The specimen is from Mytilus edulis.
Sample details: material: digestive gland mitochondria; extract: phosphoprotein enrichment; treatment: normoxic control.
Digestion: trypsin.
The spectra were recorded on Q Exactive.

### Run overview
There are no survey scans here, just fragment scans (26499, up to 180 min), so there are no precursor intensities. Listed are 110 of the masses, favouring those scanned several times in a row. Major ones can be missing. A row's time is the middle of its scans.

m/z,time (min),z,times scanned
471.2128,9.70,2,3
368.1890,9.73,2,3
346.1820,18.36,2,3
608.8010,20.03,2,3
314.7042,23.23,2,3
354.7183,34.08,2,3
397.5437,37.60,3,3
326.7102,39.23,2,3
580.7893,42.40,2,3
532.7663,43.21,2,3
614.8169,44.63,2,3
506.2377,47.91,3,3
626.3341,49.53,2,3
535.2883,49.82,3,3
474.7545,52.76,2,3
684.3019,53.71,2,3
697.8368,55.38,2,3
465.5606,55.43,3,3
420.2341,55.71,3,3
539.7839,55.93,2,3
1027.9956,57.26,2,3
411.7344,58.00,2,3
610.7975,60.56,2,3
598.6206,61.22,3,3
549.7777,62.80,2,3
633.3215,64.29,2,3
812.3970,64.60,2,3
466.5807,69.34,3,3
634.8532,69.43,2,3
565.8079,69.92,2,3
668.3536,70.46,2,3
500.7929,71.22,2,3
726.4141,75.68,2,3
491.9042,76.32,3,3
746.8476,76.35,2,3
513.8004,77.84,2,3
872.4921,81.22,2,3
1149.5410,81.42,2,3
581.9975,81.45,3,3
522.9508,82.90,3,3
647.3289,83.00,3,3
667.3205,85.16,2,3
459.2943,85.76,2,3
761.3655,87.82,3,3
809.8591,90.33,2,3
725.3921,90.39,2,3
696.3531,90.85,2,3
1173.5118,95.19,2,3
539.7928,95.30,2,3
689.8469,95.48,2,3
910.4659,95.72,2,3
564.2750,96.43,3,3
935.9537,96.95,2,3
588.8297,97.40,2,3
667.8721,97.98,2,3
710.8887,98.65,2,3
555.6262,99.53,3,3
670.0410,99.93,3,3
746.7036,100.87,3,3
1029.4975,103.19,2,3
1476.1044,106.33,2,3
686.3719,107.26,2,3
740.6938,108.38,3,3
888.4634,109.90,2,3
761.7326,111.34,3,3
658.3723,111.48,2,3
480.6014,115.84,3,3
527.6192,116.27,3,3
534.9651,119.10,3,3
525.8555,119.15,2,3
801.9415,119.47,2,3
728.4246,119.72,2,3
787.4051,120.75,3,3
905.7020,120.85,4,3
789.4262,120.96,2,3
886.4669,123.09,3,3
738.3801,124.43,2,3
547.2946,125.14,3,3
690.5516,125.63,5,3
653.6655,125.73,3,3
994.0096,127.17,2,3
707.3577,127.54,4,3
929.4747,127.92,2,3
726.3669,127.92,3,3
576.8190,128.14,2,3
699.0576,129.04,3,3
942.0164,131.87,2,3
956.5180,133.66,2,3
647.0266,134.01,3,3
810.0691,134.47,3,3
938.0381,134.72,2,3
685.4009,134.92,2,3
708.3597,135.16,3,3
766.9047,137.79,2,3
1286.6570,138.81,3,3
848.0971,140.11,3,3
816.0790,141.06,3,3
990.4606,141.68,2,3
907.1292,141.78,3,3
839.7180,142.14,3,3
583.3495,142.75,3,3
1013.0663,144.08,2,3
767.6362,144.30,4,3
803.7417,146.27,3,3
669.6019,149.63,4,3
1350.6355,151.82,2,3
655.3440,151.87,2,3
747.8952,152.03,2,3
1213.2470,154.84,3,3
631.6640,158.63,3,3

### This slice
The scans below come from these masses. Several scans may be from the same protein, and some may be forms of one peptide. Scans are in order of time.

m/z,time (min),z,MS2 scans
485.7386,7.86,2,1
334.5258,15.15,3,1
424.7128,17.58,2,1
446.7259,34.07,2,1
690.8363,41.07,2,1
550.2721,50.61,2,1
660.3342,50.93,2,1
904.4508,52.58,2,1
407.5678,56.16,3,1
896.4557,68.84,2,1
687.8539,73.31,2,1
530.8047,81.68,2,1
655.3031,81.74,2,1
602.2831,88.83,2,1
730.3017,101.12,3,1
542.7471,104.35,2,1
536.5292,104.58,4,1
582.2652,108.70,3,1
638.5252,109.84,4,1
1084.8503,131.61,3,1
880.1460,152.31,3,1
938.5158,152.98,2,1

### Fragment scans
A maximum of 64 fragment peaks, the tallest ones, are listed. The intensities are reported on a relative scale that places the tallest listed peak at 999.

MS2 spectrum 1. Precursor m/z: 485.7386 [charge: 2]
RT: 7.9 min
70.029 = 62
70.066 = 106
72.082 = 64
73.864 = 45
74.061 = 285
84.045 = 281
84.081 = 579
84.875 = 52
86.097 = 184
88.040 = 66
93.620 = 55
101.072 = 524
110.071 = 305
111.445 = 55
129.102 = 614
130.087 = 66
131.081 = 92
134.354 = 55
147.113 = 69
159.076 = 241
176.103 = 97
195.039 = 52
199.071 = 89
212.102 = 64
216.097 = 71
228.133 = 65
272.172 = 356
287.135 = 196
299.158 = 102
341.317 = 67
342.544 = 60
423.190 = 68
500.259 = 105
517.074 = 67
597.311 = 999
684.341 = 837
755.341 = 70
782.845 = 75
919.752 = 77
Best candidate: TGQSPNNPR
Posterior probability: 99%
Other candidates: none
From: DUOX (MEDL_49122, A0A8S3TSJ0)
Ion assignments:
y2 272.172
y4 500.259
y5 597.311
y5 2+ 299.158
y6 684.341
b2 159.076
b3 287.135
a1 74.061
a2 131.081
int. PN 212.102
int. QS 216.097
P immonium 70.066
Q-NH3 immonium 84.045
Q immonium 101.072

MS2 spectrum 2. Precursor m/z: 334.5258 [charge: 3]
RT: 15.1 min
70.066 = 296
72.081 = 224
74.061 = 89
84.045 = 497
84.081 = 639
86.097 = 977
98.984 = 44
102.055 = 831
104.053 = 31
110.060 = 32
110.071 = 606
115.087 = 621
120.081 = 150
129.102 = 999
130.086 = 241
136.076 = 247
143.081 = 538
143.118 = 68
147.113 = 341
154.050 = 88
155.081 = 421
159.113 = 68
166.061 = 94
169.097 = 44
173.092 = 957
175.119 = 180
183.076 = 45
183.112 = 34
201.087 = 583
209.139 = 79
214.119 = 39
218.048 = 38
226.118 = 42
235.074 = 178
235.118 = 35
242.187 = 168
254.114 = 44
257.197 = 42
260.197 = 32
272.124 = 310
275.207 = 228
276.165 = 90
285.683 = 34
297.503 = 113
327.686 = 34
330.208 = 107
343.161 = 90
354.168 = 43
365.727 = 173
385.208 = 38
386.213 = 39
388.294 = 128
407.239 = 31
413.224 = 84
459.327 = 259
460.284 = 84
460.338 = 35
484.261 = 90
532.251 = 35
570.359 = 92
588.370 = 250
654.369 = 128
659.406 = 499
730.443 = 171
Best candidate: AEAAAEALKK
Posterior probability: 99%
Other candidates: none
From: Ubiquitin-like modifier-activating enzyme ATG7 (MEDL_31992, A0A8S3S9Q4)
Ion assignments:
y1 147.113
y1 2+ 74.061
y2 275.207
y3 388.294
y4 459.327
y5 588.370
y6 659.406
y6 2+ 330.208
y7 730.443
y7 2+ 365.727
b2 201.087
b3 272.124
b4 343.161
y1-H2O 129.102
y1-NH3 130.086
y2-H2O 257.197
y5-H2O 570.359
y5-H2O 2+ 285.683
b2-H2O 183.076
b3-H2O 254.114
a2 173.092
int. AA-CO 115.087
int. AA 143.081
int. AAA 214.119
int. LK 242.187
int. AEAL 385.208
E-H2O immonium 84.045
K-NH3 immonium 84.081
L/I immonium 86.097
E immonium 102.055
Apparently also in the isolation window: IHVGIAHTR, 3+, precursor 335.20. Ions: y1 175.119, y2 276.165, b4 407.239, y3 413.224, y4 484.261, y6 654.369

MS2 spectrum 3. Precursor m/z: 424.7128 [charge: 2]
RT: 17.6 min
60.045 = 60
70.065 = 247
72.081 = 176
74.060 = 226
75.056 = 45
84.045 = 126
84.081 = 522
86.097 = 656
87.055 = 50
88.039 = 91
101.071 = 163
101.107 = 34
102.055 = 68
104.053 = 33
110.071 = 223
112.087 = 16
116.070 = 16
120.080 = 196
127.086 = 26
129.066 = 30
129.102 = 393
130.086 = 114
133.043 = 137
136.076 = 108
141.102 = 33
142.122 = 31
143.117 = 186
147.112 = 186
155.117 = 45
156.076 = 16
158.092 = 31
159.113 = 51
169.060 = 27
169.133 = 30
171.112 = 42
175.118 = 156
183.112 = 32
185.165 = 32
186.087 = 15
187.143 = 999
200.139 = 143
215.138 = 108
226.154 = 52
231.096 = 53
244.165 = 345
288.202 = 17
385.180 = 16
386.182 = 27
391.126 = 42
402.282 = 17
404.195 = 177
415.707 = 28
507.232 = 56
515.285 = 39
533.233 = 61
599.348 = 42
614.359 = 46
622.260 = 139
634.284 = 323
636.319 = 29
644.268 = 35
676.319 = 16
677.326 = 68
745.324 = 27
Best candidate: TLTEC[Carbamidomethyl]PK
Posterior probability: 99%
Other candidates: none
From: Ubiquitin-like modifier-activating enzyme ATG7 (MEDL_31992, A0A8S3S9Q4)
Ion assignments:
y1 147.112
y2 244.165
y3 404.195
y4 533.233
y5 634.284
b2 215.138
y1-H2O 129.102
y1-NH3 130.086
y2-H2O 226.154
y3-H2O 386.182
a1 74.060
a2 187.143
precursor-H2O 2+ 415.707
int. TE 231.096
int. TEC[Carbamidomethyl] 391.126
P immonium 70.065
E-H2O immonium 84.045
K-NH3 immonium 84.081
L/I immonium 86.097
K immonium 101.107
E immonium 102.055
C(cam) immonium 133.043

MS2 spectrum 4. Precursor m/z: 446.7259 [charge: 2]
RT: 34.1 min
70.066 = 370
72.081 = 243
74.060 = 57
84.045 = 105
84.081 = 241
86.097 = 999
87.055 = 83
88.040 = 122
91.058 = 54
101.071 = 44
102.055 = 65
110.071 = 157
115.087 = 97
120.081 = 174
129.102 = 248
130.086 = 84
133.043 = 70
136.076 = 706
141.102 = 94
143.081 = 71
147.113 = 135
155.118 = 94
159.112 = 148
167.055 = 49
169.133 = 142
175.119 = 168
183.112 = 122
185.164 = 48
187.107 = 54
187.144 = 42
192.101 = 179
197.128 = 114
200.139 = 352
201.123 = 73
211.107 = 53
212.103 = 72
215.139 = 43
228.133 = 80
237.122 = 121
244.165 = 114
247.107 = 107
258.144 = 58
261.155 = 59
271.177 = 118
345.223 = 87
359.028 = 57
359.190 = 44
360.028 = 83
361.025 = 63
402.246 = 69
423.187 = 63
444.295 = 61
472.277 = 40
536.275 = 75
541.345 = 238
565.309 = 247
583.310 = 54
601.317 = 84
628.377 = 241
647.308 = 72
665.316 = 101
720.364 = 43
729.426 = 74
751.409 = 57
Best candidate: NIELM[Oxidation]EK
Posterior probability: 55%
Other candidates: LNEIM[Oxidation]EK (15%); none of these (30%)
The fragments do not clearly separate these candidates.
Ion assignments, taking the likeliest candidate:
y1 147.113
y3 423.187
y4 536.275
y5 665.316
b2 228.133
y1-H2O 129.102
y1-NH3 130.086
y2-H2O 258.144
y3-CH4SO 359.190
y4-CH4SO 472.277
y5-CH4SO 601.317
y5-H2O 647.308
b2-NH3 211.107
a1 87.055
a2 200.139
E-H2O immonium 84.045
K-NH3 immonium 84.081
L/I immonium 86.097
E immonium 102.055
Apparently also in the isolation window: YTSPVVAR, 2+, precursor 446.75. Ions: y1 175.119, y3 345.223, y4 444.295, y5 541.345, y6 628.377, y7 729.426

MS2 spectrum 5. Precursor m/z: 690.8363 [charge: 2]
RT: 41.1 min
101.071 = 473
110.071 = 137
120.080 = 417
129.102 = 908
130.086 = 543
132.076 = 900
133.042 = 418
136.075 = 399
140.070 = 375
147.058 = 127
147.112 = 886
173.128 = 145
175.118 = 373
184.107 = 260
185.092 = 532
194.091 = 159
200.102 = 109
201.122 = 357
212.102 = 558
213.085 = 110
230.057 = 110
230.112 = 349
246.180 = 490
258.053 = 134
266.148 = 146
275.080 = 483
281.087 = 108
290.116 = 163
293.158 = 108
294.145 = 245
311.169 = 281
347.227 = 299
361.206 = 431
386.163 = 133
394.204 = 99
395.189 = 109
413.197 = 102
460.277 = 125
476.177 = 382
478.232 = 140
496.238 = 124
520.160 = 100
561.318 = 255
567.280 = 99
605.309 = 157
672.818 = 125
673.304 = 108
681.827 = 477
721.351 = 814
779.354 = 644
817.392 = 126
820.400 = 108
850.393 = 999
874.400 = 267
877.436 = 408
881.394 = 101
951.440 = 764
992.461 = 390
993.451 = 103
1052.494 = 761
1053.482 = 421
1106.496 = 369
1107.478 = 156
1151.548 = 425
Best candidate: QTVTTAC[Propionamide]EESLK
Posterior probability: 90%
Other candidates: none
From: HSPA1s (MEDL_59874, A0A8S3UQK8)
Ion assignments:
y1 147.112
y3 347.227
y5 605.309
y6 779.354
y7 850.393
y8 951.440
y9 1052.494
y10 1151.548
b2 230.112
y1-H2O 129.102
y1-NH3 130.086
y10-H2O 2+ 567.280
b2-H2O 212.102
b2-NH3 213.085
b3-H2O 311.169
b4-NH3 413.197
a1 101.071
precursor-H2O 2+ 681.827
int. TAC[Propionamide]E 476.177

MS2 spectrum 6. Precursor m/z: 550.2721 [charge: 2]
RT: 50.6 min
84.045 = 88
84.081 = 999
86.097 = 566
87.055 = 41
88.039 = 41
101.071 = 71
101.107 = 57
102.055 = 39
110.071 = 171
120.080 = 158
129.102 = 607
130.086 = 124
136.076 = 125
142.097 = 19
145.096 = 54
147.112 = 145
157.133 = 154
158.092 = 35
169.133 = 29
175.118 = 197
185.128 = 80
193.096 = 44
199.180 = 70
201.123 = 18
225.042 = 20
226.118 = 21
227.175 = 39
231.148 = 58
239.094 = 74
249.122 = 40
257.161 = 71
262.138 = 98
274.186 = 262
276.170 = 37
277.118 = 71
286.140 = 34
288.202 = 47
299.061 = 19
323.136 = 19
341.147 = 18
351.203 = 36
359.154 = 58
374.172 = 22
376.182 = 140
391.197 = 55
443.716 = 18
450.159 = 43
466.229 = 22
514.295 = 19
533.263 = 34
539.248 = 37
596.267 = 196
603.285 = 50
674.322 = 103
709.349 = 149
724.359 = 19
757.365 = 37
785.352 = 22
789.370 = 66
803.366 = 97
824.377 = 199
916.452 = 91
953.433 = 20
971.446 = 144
Best candidate: KFDIGYNDK
Posterior probability: 99%
Other candidates: none
From: Transmembrane 9 superfamily member (MEDL_48624, A0A8S3TRA1)
Ion assignments:
y1 147.112
y2 262.138
y3 376.182
y4 539.248
y5 596.267
y6 709.349
y7 824.377
y8 971.446
b2 276.170
b3 391.197
b6 724.359
b8 953.433
y1-H2O 129.102
y1-NH3 130.086
y3-NH3 359.154
b3-NH3 374.172
a1 101.107
int. DIG 286.140
int. GYND 450.159
K-NH3 immonium 84.081
L/I immonium 86.097
N immonium 87.055
D immonium 88.039
F immonium 120.080
Y immonium 136.076

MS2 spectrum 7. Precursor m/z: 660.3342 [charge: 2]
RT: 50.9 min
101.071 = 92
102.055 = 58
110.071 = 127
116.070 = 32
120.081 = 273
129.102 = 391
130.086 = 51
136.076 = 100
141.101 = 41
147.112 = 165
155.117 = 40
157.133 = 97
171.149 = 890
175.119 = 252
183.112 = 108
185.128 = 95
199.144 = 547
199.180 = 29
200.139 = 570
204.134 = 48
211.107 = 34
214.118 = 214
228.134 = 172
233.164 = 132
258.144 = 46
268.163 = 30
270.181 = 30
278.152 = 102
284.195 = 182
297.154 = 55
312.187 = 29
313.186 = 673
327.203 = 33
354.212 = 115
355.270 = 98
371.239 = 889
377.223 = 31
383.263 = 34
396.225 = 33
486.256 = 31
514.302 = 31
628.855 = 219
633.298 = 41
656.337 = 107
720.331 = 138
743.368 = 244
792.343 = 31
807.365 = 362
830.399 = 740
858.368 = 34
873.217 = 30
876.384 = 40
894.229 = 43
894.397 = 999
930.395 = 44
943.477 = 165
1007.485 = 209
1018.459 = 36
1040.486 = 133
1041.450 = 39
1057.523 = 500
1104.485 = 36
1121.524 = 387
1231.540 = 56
Best candidate: VVNLSSSM[Oxidation]DPVR
Posterior probability: 99%
Other candidates: none
From: Ubiquitin-like modifier-activating enzyme ATG7 (MEDL_31992, A0A8S3S9Q4)
Ion assignments:
y1 175.119
y3 371.239
y5 633.298
y6 720.331
y7 807.365
y8 894.397
y9 1007.485
y10 1121.524
b2 199.144
b3 313.186
y3-NH3 354.212
y6-CH4SO 656.337
y7-CH4SO 743.368
y8-CH4SO 830.399
y8-H2O 876.384
y9-CH4SO 943.477
y10-CH4SO 1057.523
a2 171.149
int. NL-CO 200.139
int. VN 214.118
int. NL 228.134
int. VNL 327.203

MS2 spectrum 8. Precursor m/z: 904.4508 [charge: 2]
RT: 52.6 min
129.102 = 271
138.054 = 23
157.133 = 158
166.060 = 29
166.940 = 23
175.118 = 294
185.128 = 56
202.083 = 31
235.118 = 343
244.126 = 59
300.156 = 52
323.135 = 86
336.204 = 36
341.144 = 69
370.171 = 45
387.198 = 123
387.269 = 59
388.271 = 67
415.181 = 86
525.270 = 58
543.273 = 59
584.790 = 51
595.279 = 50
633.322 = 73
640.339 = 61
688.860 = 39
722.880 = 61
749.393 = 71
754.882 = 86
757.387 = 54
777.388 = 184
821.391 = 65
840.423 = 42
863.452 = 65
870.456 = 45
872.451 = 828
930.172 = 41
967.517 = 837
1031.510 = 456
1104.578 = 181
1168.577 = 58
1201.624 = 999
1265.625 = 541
Best candidate: ALDDKPHPISM[Oxidation]SLPDR
Posterior probability: 99%
Other candidates: none
From: DUOX (MEDL_49122, A0A8S3TSJ0)
Ion assignments:
y1 175.118
y3 387.198
y7 821.391
y9 1031.510
y10 1168.577
y10 2+ 584.790
y11 1265.625
y11 2+ 633.322
y13 2+ 754.882
b2 185.128
b3 300.156
b4 415.181
b5 543.273
b6 640.339
b7 777.388
y3-NH3 370.171
y7-CH4SO 757.387
y9-CH4SO 967.517
y10-CH4SO 1104.578
y11-CH4SO 1201.624
y12-NH3 2+ 688.860
y13-CH4SO 2+ 722.880
b5-H2O 525.270
a2 157.133
a7 749.393
precursor-CH4SO 2+ 872.451

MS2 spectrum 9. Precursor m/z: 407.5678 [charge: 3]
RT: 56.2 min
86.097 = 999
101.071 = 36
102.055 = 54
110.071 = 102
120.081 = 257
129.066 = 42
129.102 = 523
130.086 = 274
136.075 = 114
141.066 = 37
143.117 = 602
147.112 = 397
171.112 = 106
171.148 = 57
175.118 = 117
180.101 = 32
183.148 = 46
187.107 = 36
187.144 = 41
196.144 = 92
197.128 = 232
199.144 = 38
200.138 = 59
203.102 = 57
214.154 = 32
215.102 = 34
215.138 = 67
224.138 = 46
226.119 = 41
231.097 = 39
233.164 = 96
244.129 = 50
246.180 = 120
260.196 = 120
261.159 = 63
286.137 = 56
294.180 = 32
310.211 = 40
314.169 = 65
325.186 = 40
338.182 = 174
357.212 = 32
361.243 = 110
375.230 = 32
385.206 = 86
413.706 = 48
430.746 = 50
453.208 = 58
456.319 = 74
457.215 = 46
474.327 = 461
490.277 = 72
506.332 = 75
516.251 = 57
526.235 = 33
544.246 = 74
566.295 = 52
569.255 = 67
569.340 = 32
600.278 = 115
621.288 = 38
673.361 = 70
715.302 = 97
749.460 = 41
Best candidate: QLTEDKFIVK
Posterior probability: 99%
Other candidates: none
From: a variant or close relative of PSMC6 (MEDL_5077, A0A8S3Q396)
Ion assignments:
y1 147.112
y2 246.180
y4 506.332
y6 749.460
y6 2+ 375.230
y8 2+ 490.277
y1-H2O 129.102
y1-NH3 130.086
y7-H2O 2+ 430.746
b2-H2O 224.138
b3-H2O 325.186
b5-H2O 569.255
a1 101.071
a2 214.154
L/I immonium 86.097
E immonium 102.055
F immonium 120.081

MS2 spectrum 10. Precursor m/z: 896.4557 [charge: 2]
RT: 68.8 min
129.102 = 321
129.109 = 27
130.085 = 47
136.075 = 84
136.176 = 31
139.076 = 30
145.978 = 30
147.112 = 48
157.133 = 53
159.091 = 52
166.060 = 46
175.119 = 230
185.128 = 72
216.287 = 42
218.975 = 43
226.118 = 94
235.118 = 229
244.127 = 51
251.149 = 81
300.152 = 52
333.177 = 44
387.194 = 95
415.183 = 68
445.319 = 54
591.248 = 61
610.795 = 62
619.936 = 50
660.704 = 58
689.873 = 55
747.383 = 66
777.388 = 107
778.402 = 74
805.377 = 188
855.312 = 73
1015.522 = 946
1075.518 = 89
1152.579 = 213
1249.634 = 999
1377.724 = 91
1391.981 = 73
Compared with scan 8, the neutral mass is about 15.99 Da lighter. Shared peaks include that scan's b2, b3, b4, b7, y1 and y3. Moved by the same mass: scan 8's y9 to 1015.522, y10 to 1152.579, y11 to 1249.634.
Best candidate: ALDDKPHPISMSLPDR
Posterior probability: 99%
Other candidates: none
From: DUOX (MEDL_49122, A0A8S3TSJ0)
Ion assignments:
y1 175.119
y3 387.194
y7 805.377
y9 1015.522
y10 1152.579
y11 1249.634
y12 1377.724
b2 185.128
b3 300.152
b4 415.183
b7 777.388
a2 157.133
int. PH 235.118
int. DK 244.127

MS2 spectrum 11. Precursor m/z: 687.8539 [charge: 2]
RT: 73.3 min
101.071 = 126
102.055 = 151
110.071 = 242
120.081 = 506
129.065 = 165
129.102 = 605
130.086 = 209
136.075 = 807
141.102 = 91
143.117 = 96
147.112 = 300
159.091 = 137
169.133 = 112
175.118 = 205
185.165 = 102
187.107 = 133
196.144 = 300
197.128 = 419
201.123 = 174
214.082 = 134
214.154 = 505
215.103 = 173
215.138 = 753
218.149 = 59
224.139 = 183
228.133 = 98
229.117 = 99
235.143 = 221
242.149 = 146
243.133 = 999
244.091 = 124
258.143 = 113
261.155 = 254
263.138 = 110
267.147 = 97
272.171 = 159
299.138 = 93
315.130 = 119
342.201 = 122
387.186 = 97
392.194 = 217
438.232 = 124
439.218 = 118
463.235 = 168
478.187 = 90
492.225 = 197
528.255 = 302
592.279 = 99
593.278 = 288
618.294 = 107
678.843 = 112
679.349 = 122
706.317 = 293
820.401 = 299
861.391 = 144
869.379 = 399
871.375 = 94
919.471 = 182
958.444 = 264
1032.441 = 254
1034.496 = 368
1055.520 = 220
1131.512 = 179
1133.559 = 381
Best candidate: QIVDVNLTSEEK
Posterior probability: 90%
Other candidates: none
From: Transmembrane 9 superfamily member (MEDL_48624, A0A8S3TRA1)
Ion assignments:
y1 147.112
y4 492.225
y5 593.278
y7 820.401
y8 919.471
y9 1034.496
y10 1133.559
b2 242.149
y1-H2O 129.102
y1-NH3 130.086
y2-H2O 258.143
y3-H2O 387.186
b2-H2O 224.139
b4-H2O 438.232
b4-NH3 439.218
a1 101.071
a2 214.154
precursor-NH3 2+ 679.349
E immonium 102.055

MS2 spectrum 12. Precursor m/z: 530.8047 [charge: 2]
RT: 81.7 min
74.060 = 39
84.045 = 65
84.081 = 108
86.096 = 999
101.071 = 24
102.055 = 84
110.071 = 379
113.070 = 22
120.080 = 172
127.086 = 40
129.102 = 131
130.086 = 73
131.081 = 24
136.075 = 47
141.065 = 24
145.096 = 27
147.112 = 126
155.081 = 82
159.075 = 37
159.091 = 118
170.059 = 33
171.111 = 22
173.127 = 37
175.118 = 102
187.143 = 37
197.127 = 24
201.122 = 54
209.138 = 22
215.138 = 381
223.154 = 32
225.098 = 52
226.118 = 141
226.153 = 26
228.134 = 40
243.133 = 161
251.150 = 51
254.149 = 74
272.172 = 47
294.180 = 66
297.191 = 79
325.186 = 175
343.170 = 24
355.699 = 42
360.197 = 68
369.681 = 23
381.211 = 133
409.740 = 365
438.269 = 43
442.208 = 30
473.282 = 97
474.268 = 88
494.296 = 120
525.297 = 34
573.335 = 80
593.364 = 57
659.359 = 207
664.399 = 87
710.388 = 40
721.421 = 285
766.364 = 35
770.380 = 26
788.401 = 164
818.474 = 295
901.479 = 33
Best candidate: LEPGAVISFK
Posterior probability: 99%
Other candidates: none
From: Transmembrane 9 superfamily member (MEDL_48624, A0A8S3TRA1)
Ion assignments:
y1 147.112
y2 294.180
y3 381.211
y4 494.296
y5 593.364
y6 664.399
y7 721.421
y8 818.474
y8 2+ 409.740
b2 243.133
y1-H2O 129.102
y1-NH3 130.086
a2 215.138
int. PG-CO 127.086
int. PG 155.081
int. AV 171.111
int. IS-CO 173.127
int. IS 201.122
int. PGA 226.118
int. GAV 228.134
int. PGAV 325.186
int. PGAVI 438.269
int. PGAVIS 525.297
E-H2O immonium 84.045
K-NH3 immonium 84.081
L/I immonium 86.096
E immonium 102.055
F immonium 120.080

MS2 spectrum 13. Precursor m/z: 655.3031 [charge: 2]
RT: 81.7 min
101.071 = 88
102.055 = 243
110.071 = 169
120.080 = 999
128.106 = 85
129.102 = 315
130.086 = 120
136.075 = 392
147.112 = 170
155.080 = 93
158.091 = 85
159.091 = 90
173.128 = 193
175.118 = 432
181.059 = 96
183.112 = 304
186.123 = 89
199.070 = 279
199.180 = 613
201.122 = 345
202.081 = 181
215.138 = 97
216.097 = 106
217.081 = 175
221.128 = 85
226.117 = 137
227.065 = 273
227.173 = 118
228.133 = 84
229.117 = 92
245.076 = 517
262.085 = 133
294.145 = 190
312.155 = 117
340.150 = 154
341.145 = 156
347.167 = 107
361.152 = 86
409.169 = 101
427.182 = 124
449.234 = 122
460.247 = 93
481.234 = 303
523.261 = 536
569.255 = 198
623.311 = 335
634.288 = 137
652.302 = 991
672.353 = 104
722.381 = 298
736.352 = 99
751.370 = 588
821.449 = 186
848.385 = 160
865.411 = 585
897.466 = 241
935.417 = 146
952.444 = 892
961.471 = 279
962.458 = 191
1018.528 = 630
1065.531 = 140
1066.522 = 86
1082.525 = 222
Best candidate: EDLSNVESNFR
Posterior probability: 99%
Other candidates: none
From: Uncharacterized protein (MEDL_13416, A0A8S3QPY0)
Ion assignments:
y1 175.118
y4 523.261
y5 652.302
y6 751.370
y7 865.411
y8 952.444
y9 1065.531
b2 245.076
y1-NH3 158.091
y5-H2O 634.288
y7-NH3 848.385
y8-NH3 935.417
b2-H2O 227.065
b3-H2O 340.150
b4-H2O 427.182
a1 102.055
a2 217.081
int. LS-CO 173.128
int. LS-H2O 183.112
int. LS 201.122
int. SN 202.081
int. DL 229.117
F immonium 120.080

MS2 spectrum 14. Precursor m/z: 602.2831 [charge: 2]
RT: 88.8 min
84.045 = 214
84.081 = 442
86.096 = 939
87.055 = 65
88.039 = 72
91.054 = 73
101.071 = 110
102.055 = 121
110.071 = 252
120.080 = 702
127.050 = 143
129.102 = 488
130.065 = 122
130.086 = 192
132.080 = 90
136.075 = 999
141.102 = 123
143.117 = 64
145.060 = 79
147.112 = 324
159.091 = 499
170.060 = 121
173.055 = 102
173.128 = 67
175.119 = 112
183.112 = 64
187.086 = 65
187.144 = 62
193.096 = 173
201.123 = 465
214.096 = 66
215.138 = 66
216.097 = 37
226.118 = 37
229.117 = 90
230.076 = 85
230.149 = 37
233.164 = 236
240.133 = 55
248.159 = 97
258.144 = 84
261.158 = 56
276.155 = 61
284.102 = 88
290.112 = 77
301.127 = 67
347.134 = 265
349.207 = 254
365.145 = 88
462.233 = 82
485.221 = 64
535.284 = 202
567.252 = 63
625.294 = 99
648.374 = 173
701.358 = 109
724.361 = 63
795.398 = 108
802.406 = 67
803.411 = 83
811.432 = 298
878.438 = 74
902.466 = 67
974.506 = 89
Best candidate: GDGYYLWTTK
Posterior probability: 90%
Other candidates: none
From: Transmembrane 9 superfamily member (MEDL_48624, A0A8S3TRA1)
Ion assignments:
y1 147.112
y2 248.159
y3 349.207
y4 535.284
y5 648.374
y6 811.432
b2 173.055
b3 230.076
y1-H2O 129.102
y1-NH3 130.086
y2-H2O 230.149
a2 145.060
K-NH3 immonium 84.081
L/I immonium 86.096
D immonium 88.039
Y immonium 136.075
W immonium 159.091

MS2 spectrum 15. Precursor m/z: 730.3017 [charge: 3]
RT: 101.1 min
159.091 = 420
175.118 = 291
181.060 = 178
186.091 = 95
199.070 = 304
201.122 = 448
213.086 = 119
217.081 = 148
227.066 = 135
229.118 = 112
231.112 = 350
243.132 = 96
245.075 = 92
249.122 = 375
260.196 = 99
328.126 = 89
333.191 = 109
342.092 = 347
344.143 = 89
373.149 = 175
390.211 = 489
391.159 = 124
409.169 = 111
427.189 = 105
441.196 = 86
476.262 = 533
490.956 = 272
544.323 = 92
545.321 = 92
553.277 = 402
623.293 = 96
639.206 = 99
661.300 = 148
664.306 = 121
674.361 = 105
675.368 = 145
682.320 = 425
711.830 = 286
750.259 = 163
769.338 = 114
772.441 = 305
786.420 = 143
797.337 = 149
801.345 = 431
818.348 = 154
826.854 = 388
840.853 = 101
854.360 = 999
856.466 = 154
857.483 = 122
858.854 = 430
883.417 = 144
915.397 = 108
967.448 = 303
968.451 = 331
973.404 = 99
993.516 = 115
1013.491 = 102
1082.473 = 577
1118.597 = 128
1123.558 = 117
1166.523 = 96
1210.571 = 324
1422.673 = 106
Best candidate: EDDLDDM[Oxidation]EKDLGDEYGWK
Posterior probability: 99%
Other candidates: none
From: Transmembrane 9 superfamily member (MEDL_48624, A0A8S3TRA1)
Ion assignments:
y2 333.191
y3 390.211
y4 553.277
y5 682.320
y6 797.337
y7 854.360
y8 967.448
y9 1082.473
y10 1210.571
y13 2+ 801.345
y14 2+ 858.854
y15 2+ 915.397
b2 245.075
y5-H2O 664.306
y11-H2O 2+ 661.300
y13-CH4SO 2+ 769.338
y14-CH4SO 2+ 826.854
b2-H2O 227.066
b3-H2O 342.092
a2 217.081
int. DL-CO 201.122
int. DL 229.118
int. DDL 344.143
W immonium 159.091
y8 M+1 968.451

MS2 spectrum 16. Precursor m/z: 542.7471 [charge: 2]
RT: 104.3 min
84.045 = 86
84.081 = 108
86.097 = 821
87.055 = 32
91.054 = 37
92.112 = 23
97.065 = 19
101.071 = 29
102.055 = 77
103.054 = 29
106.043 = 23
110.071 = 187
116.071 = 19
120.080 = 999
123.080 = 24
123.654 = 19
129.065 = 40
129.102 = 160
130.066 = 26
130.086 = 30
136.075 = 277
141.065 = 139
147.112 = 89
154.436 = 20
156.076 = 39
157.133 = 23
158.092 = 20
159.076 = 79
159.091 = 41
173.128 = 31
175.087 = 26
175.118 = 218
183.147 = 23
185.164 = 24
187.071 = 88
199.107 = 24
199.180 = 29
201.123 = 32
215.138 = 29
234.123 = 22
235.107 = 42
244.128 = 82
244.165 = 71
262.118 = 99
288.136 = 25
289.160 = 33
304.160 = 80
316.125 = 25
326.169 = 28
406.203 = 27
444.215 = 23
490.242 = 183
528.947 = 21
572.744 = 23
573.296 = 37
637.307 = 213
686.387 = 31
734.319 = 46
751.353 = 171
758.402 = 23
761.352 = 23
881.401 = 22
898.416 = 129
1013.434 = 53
Best candidate: ADFNFWER
Posterior probability: 99%
Other candidates: none
From: TDO2 (MEDL_56773, A0A8S3UFF3)
Ion assignments:
y1 175.118
y2 304.160
y3 490.242
y4 637.307
y5 751.353
y6 898.416
b2 187.071
y1-NH3 158.092
y5-NH3 734.319
b3-H2O 316.125
a2 159.076
int. FN-CO 234.123
int. FN 262.118
E-H2O immonium 84.045
N immonium 87.055
E immonium 102.055
F immonium 120.080
W immonium 159.091

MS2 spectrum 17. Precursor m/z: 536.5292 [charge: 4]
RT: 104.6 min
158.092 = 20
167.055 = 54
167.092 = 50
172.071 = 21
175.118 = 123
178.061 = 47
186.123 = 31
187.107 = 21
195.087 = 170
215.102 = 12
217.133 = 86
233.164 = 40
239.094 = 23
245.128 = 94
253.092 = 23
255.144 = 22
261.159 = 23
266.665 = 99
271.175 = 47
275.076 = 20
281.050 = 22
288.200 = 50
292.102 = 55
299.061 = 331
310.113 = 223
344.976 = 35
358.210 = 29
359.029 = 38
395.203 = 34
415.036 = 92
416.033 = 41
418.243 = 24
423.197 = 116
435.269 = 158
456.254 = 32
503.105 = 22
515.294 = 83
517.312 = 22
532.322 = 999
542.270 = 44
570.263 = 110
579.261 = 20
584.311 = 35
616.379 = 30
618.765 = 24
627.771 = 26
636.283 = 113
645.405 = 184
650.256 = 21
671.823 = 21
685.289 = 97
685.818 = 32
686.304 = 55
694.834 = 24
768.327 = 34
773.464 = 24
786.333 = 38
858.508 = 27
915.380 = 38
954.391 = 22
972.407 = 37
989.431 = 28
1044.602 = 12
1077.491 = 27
Best candidate: GHDLFDTEGKGNVQLPFIR
Posterior probability: 99%
Other candidates: none
From: DUOX (MEDL_49122, A0A8S3TSJ0)
Ion assignments:
y1 175.118
y2 288.200
y3 435.269
y4 532.322
y4 2+ 266.665
y5 645.405
y6 773.464
b2 195.087
b3 310.113
b4 423.197
b5 570.263
b6 685.289
b7 786.333
b8 915.380
b9 972.407
b11 2+ 579.261
b12 2+ 636.283
b13 2+ 685.818
y1-NH3 158.092
y2-NH3 271.175
y3-NH3 418.243
y4-NH3 515.294
b3-H2O 292.102
b7-H2O 768.327
b9-H2O 954.391
b12-NH3 2+ 627.771
a2 167.092
a4 395.203
a5 542.270
int. GN 172.071
int. GK 186.123
int. PF-CO 217.133
int. LF-CO 233.164
int. PF 245.128
int. HD 253.092
int. LF 261.159
int. LPF 358.210

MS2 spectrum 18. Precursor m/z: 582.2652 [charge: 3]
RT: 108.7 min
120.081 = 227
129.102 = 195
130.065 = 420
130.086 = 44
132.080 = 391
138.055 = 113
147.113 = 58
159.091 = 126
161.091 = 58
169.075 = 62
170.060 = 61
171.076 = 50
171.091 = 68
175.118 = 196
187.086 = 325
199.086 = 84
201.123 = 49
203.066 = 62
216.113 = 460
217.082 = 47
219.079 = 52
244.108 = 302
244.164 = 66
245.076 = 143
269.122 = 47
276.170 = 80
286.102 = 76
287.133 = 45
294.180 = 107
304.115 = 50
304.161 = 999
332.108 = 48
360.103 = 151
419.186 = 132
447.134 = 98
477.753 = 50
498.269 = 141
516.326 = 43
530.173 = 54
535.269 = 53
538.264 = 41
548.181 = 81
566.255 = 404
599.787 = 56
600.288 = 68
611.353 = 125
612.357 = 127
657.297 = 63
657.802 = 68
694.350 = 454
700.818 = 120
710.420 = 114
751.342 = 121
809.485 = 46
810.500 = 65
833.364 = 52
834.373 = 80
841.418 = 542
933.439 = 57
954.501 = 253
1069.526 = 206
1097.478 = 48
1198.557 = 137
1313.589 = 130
Best candidate: GWTSDEDLFKFDER
Posterior probability: 99%
Other candidates: none
From: DUOX (MEDL_49122, A0A8S3TSJ0)
Ion assignments:
y1 175.118
y2 304.161
y3 419.186
y4 566.255
y5 694.350
y6 841.418
y7 954.501
y7 2+ 477.753
y8 1069.526
y8 2+ 535.269
y9 2+ 599.787
y10 1313.589
y10 2+ 657.297
y11 2+ 700.818
y12 2+ 751.342
b2 244.108
y2-NH3 287.133
a2 216.113
int. SD 203.066
int. DE-CO 217.082
int. DE 245.076
int. FK 276.170
int. TSD-H2O 286.102
int. TSD 304.115
int. SDE 332.108
int. DED 360.103
int. SDED 447.134
int. FKFD 538.264
F immonium 120.081
W immonium 159.091
y9 2+ M+1 600.288
y10 2+ M+1 657.802
Apparently also in the isolation window: AM[Oxidation]IEKDEVVVIGFFK, 3+, precursor 580.98. Ions: y1 147.113, b2 219.079, y2 294.180, y4 498.269, y5 611.353, y6 710.420, y7 809.485, b7 833.364

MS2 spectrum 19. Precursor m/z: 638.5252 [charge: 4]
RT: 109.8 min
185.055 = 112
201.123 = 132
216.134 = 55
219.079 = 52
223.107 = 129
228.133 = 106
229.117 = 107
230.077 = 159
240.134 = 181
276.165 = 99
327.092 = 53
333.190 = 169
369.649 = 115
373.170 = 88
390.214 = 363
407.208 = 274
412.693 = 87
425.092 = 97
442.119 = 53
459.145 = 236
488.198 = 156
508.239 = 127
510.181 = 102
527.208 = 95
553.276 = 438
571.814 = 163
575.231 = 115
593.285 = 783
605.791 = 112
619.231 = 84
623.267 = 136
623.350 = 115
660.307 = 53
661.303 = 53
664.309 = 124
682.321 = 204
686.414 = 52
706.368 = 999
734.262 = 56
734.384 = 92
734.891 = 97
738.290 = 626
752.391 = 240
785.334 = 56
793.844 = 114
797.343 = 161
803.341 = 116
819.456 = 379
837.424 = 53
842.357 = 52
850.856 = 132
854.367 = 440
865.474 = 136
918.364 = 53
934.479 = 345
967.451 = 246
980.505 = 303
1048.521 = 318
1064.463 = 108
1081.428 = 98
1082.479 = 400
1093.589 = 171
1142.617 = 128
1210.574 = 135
Compared with scan 15, this peptide measures about 362.19 Da heavier. Recurring here: that scan's y3, y4, y5, y6, y7, y8, y9 and y10.
Best candidate: YSKEDDLDDMEKDLGDEYGWK
Posterior probability: 99%
Other candidates: none
From: Transmembrane 9 superfamily member (MEDL_48624, A0A8S3TRA1)
Ion assignments:
y2 333.190
y3 390.214
y4 553.276
y5 682.321
y6 797.343
y7 854.367
y8 967.451
y9 1082.479
y10 1210.574
y10 2+ 605.791
y14 2+ 850.856
b4 508.239
b5 623.267
b6 738.290
b6 2+ 369.649
b9 1081.428
y5-H2O 664.309
y9-H2O 1064.463
y11-H2O 2+ 661.303
a2 223.107
int. KED 373.170
int. KEDD 488.198

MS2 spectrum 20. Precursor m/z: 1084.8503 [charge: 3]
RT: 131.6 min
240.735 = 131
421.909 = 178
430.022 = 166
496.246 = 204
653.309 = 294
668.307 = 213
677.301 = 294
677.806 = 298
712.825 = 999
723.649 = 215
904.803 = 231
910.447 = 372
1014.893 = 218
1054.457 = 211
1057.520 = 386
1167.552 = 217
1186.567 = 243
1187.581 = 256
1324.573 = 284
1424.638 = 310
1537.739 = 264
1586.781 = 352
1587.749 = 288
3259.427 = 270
Best candidate: ESIGHYHETLGEALQGTELEFSGLDIDYK isolated at M+1
Posterior probability: 90%
Other candidates: none
From: Transmembrane 9 superfamily member (MEDL_48624, A0A8S3TRA1)
Ion assignments:
y5 653.309
y8 910.447
y9 1057.520
y10 1186.567
y14 1586.781
b9 1054.457
b10 1167.552
b12 2+ 677.301
b13 1424.638
b13 2+ 712.825
b14 1537.739
b12-H2O 2+ 668.307
b12 2+ M+1 677.806

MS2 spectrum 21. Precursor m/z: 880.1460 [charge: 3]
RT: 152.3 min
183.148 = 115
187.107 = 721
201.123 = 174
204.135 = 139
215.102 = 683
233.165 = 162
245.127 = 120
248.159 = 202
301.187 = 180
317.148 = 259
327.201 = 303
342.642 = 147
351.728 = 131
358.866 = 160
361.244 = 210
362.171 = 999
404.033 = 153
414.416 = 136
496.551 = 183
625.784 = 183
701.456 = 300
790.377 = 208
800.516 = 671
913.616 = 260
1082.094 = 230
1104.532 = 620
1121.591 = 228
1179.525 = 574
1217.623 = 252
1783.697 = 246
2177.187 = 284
Best candidate: unidentified

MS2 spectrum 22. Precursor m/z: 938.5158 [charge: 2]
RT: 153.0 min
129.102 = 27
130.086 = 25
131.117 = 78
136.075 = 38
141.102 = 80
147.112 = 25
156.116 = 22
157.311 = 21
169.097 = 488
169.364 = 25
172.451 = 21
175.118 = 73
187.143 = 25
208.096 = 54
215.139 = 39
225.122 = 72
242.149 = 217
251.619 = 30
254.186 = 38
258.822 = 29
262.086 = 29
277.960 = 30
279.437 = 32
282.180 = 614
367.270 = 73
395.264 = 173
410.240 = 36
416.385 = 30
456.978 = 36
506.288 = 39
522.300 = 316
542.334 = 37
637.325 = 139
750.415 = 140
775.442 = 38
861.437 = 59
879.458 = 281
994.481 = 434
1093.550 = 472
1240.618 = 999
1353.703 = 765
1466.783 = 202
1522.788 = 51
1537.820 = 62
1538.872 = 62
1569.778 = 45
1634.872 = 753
Best candidate: LQPAIIFVDEIDSFLR
Posterior probability: 99%
Other candidates: none
From: ATAD1 (MEDL_15732, A0A8S3QWH9)
Ion assignments:
y1 175.118
y4 522.300
y5 637.325
y6 750.415
y7 879.458
y8 994.481
y9 1093.550
y10 1240.618
y11 1353.703
y12 1466.783
y13 1537.820
y14 1634.872
b2 242.149
b4 410.240
y7-H2O 861.437
b2-NH3 225.122
int. PA-CO 141.102
int. PA 169.097
int. PAI 282.180
int. PAII 395.264
int. PAIIF 542.334

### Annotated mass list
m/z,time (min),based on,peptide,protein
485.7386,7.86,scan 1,TGQSPNNPR,DUOX (A0A8S3TSJ0)
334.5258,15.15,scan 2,AEAAAEALKK,Ubiquitin-like modifier-activating enzyme ATG7 (A0A8S3S9Q4)
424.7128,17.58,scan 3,TLTEC[Carbamidomethyl]PK,Ubiquitin-like modifier-activating enzyme ATG7 (A0A8S3S9Q4)
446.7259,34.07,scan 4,NIELM[Oxidation]EK (uncertain),-
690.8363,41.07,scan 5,QTVTTAC[Propionamide]EESLK,HSPA1s (A0A8S3UQK8)
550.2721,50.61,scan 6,KFDIGYNDK,Transmembrane 9 superfamily member (A0A8S3TRA1)
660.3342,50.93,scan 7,VVNLSSSM[Oxidation]DPVR,Ubiquitin-like modifier-activating enzyme ATG7 (A0A8S3S9Q4)
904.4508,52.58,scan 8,ALDDKPHPISM[Oxidation]SLPDR,DUOX (A0A8S3TSJ0)
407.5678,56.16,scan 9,QLTEDKFIVK,a variant or close relative of PSMC6 (A0A8S3Q396)
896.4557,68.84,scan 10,ALDDKPHPISMSLPDR,DUOX (A0A8S3TSJ0)
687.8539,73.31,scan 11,QIVDVNLTSEEK,Transmembrane 9 superfamily member (A0A8S3TRA1)
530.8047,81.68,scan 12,LEPGAVISFK,Transmembrane 9 superfamily member (A0A8S3TRA1)
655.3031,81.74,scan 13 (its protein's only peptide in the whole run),EDLSNVESNFR,Uncharacterized protein (A0A8S3QPY0) (rests on one peptide)
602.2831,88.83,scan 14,GDGYYLWTTK,Transmembrane 9 superfamily member (A0A8S3TRA1)
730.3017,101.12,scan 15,EDDLDDM[Oxidation]EKDLGDEYGWK,Transmembrane 9 superfamily member (A0A8S3TRA1)
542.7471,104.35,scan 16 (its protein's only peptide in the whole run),ADFNFWER,TDO2 (A0A8S3UFF3) (rests on one peptide)
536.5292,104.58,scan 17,GHDLFDTEGKGNVQLPFIR,DUOX (A0A8S3TSJ0)
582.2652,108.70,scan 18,GWTSDEDLFKFDER,DUOX (A0A8S3TSJ0)
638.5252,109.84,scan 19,YSKEDDLDDMEKDLGDEYGWK,Transmembrane 9 superfamily member (A0A8S3TRA1)
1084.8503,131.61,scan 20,ESIGHYHETLGEALQGTELEFSGLDIDYK isolated at M+1,Transmembrane 9 superfamily member (A0A8S3TRA1)
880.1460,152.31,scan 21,unknown,-
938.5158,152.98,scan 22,LQPAIIFVDEIDSFLR,ATAD1 (A0A8S3QWH9)

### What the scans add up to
- Scans 1, 8, 10, 17 and 18: 4 peptides of DUOX (MEDL_49122, A0A8S3TSJ0). These scans cover residues 127-145, 152-160, 196-211 and 276-289 of its 329 residues.
- Scans 2, 3 and 7: 3 peptides of Ubiquitin-like modifier-activating enzyme ATG7 (MEDL_31992, A0A8S3S9Q4). These scans cover residues 121-127, 143-154 and 241-250 of its 523 residues.
- Scans 6, 11, 12, 14, 15, 19 and 20: 7 peptides of Transmembrane 9 superfamily member (MEDL_48624, A0A8S3TRA1). These scans cover residues 64-92, 143-173, 176-185 and 248-268 of its 582 residues.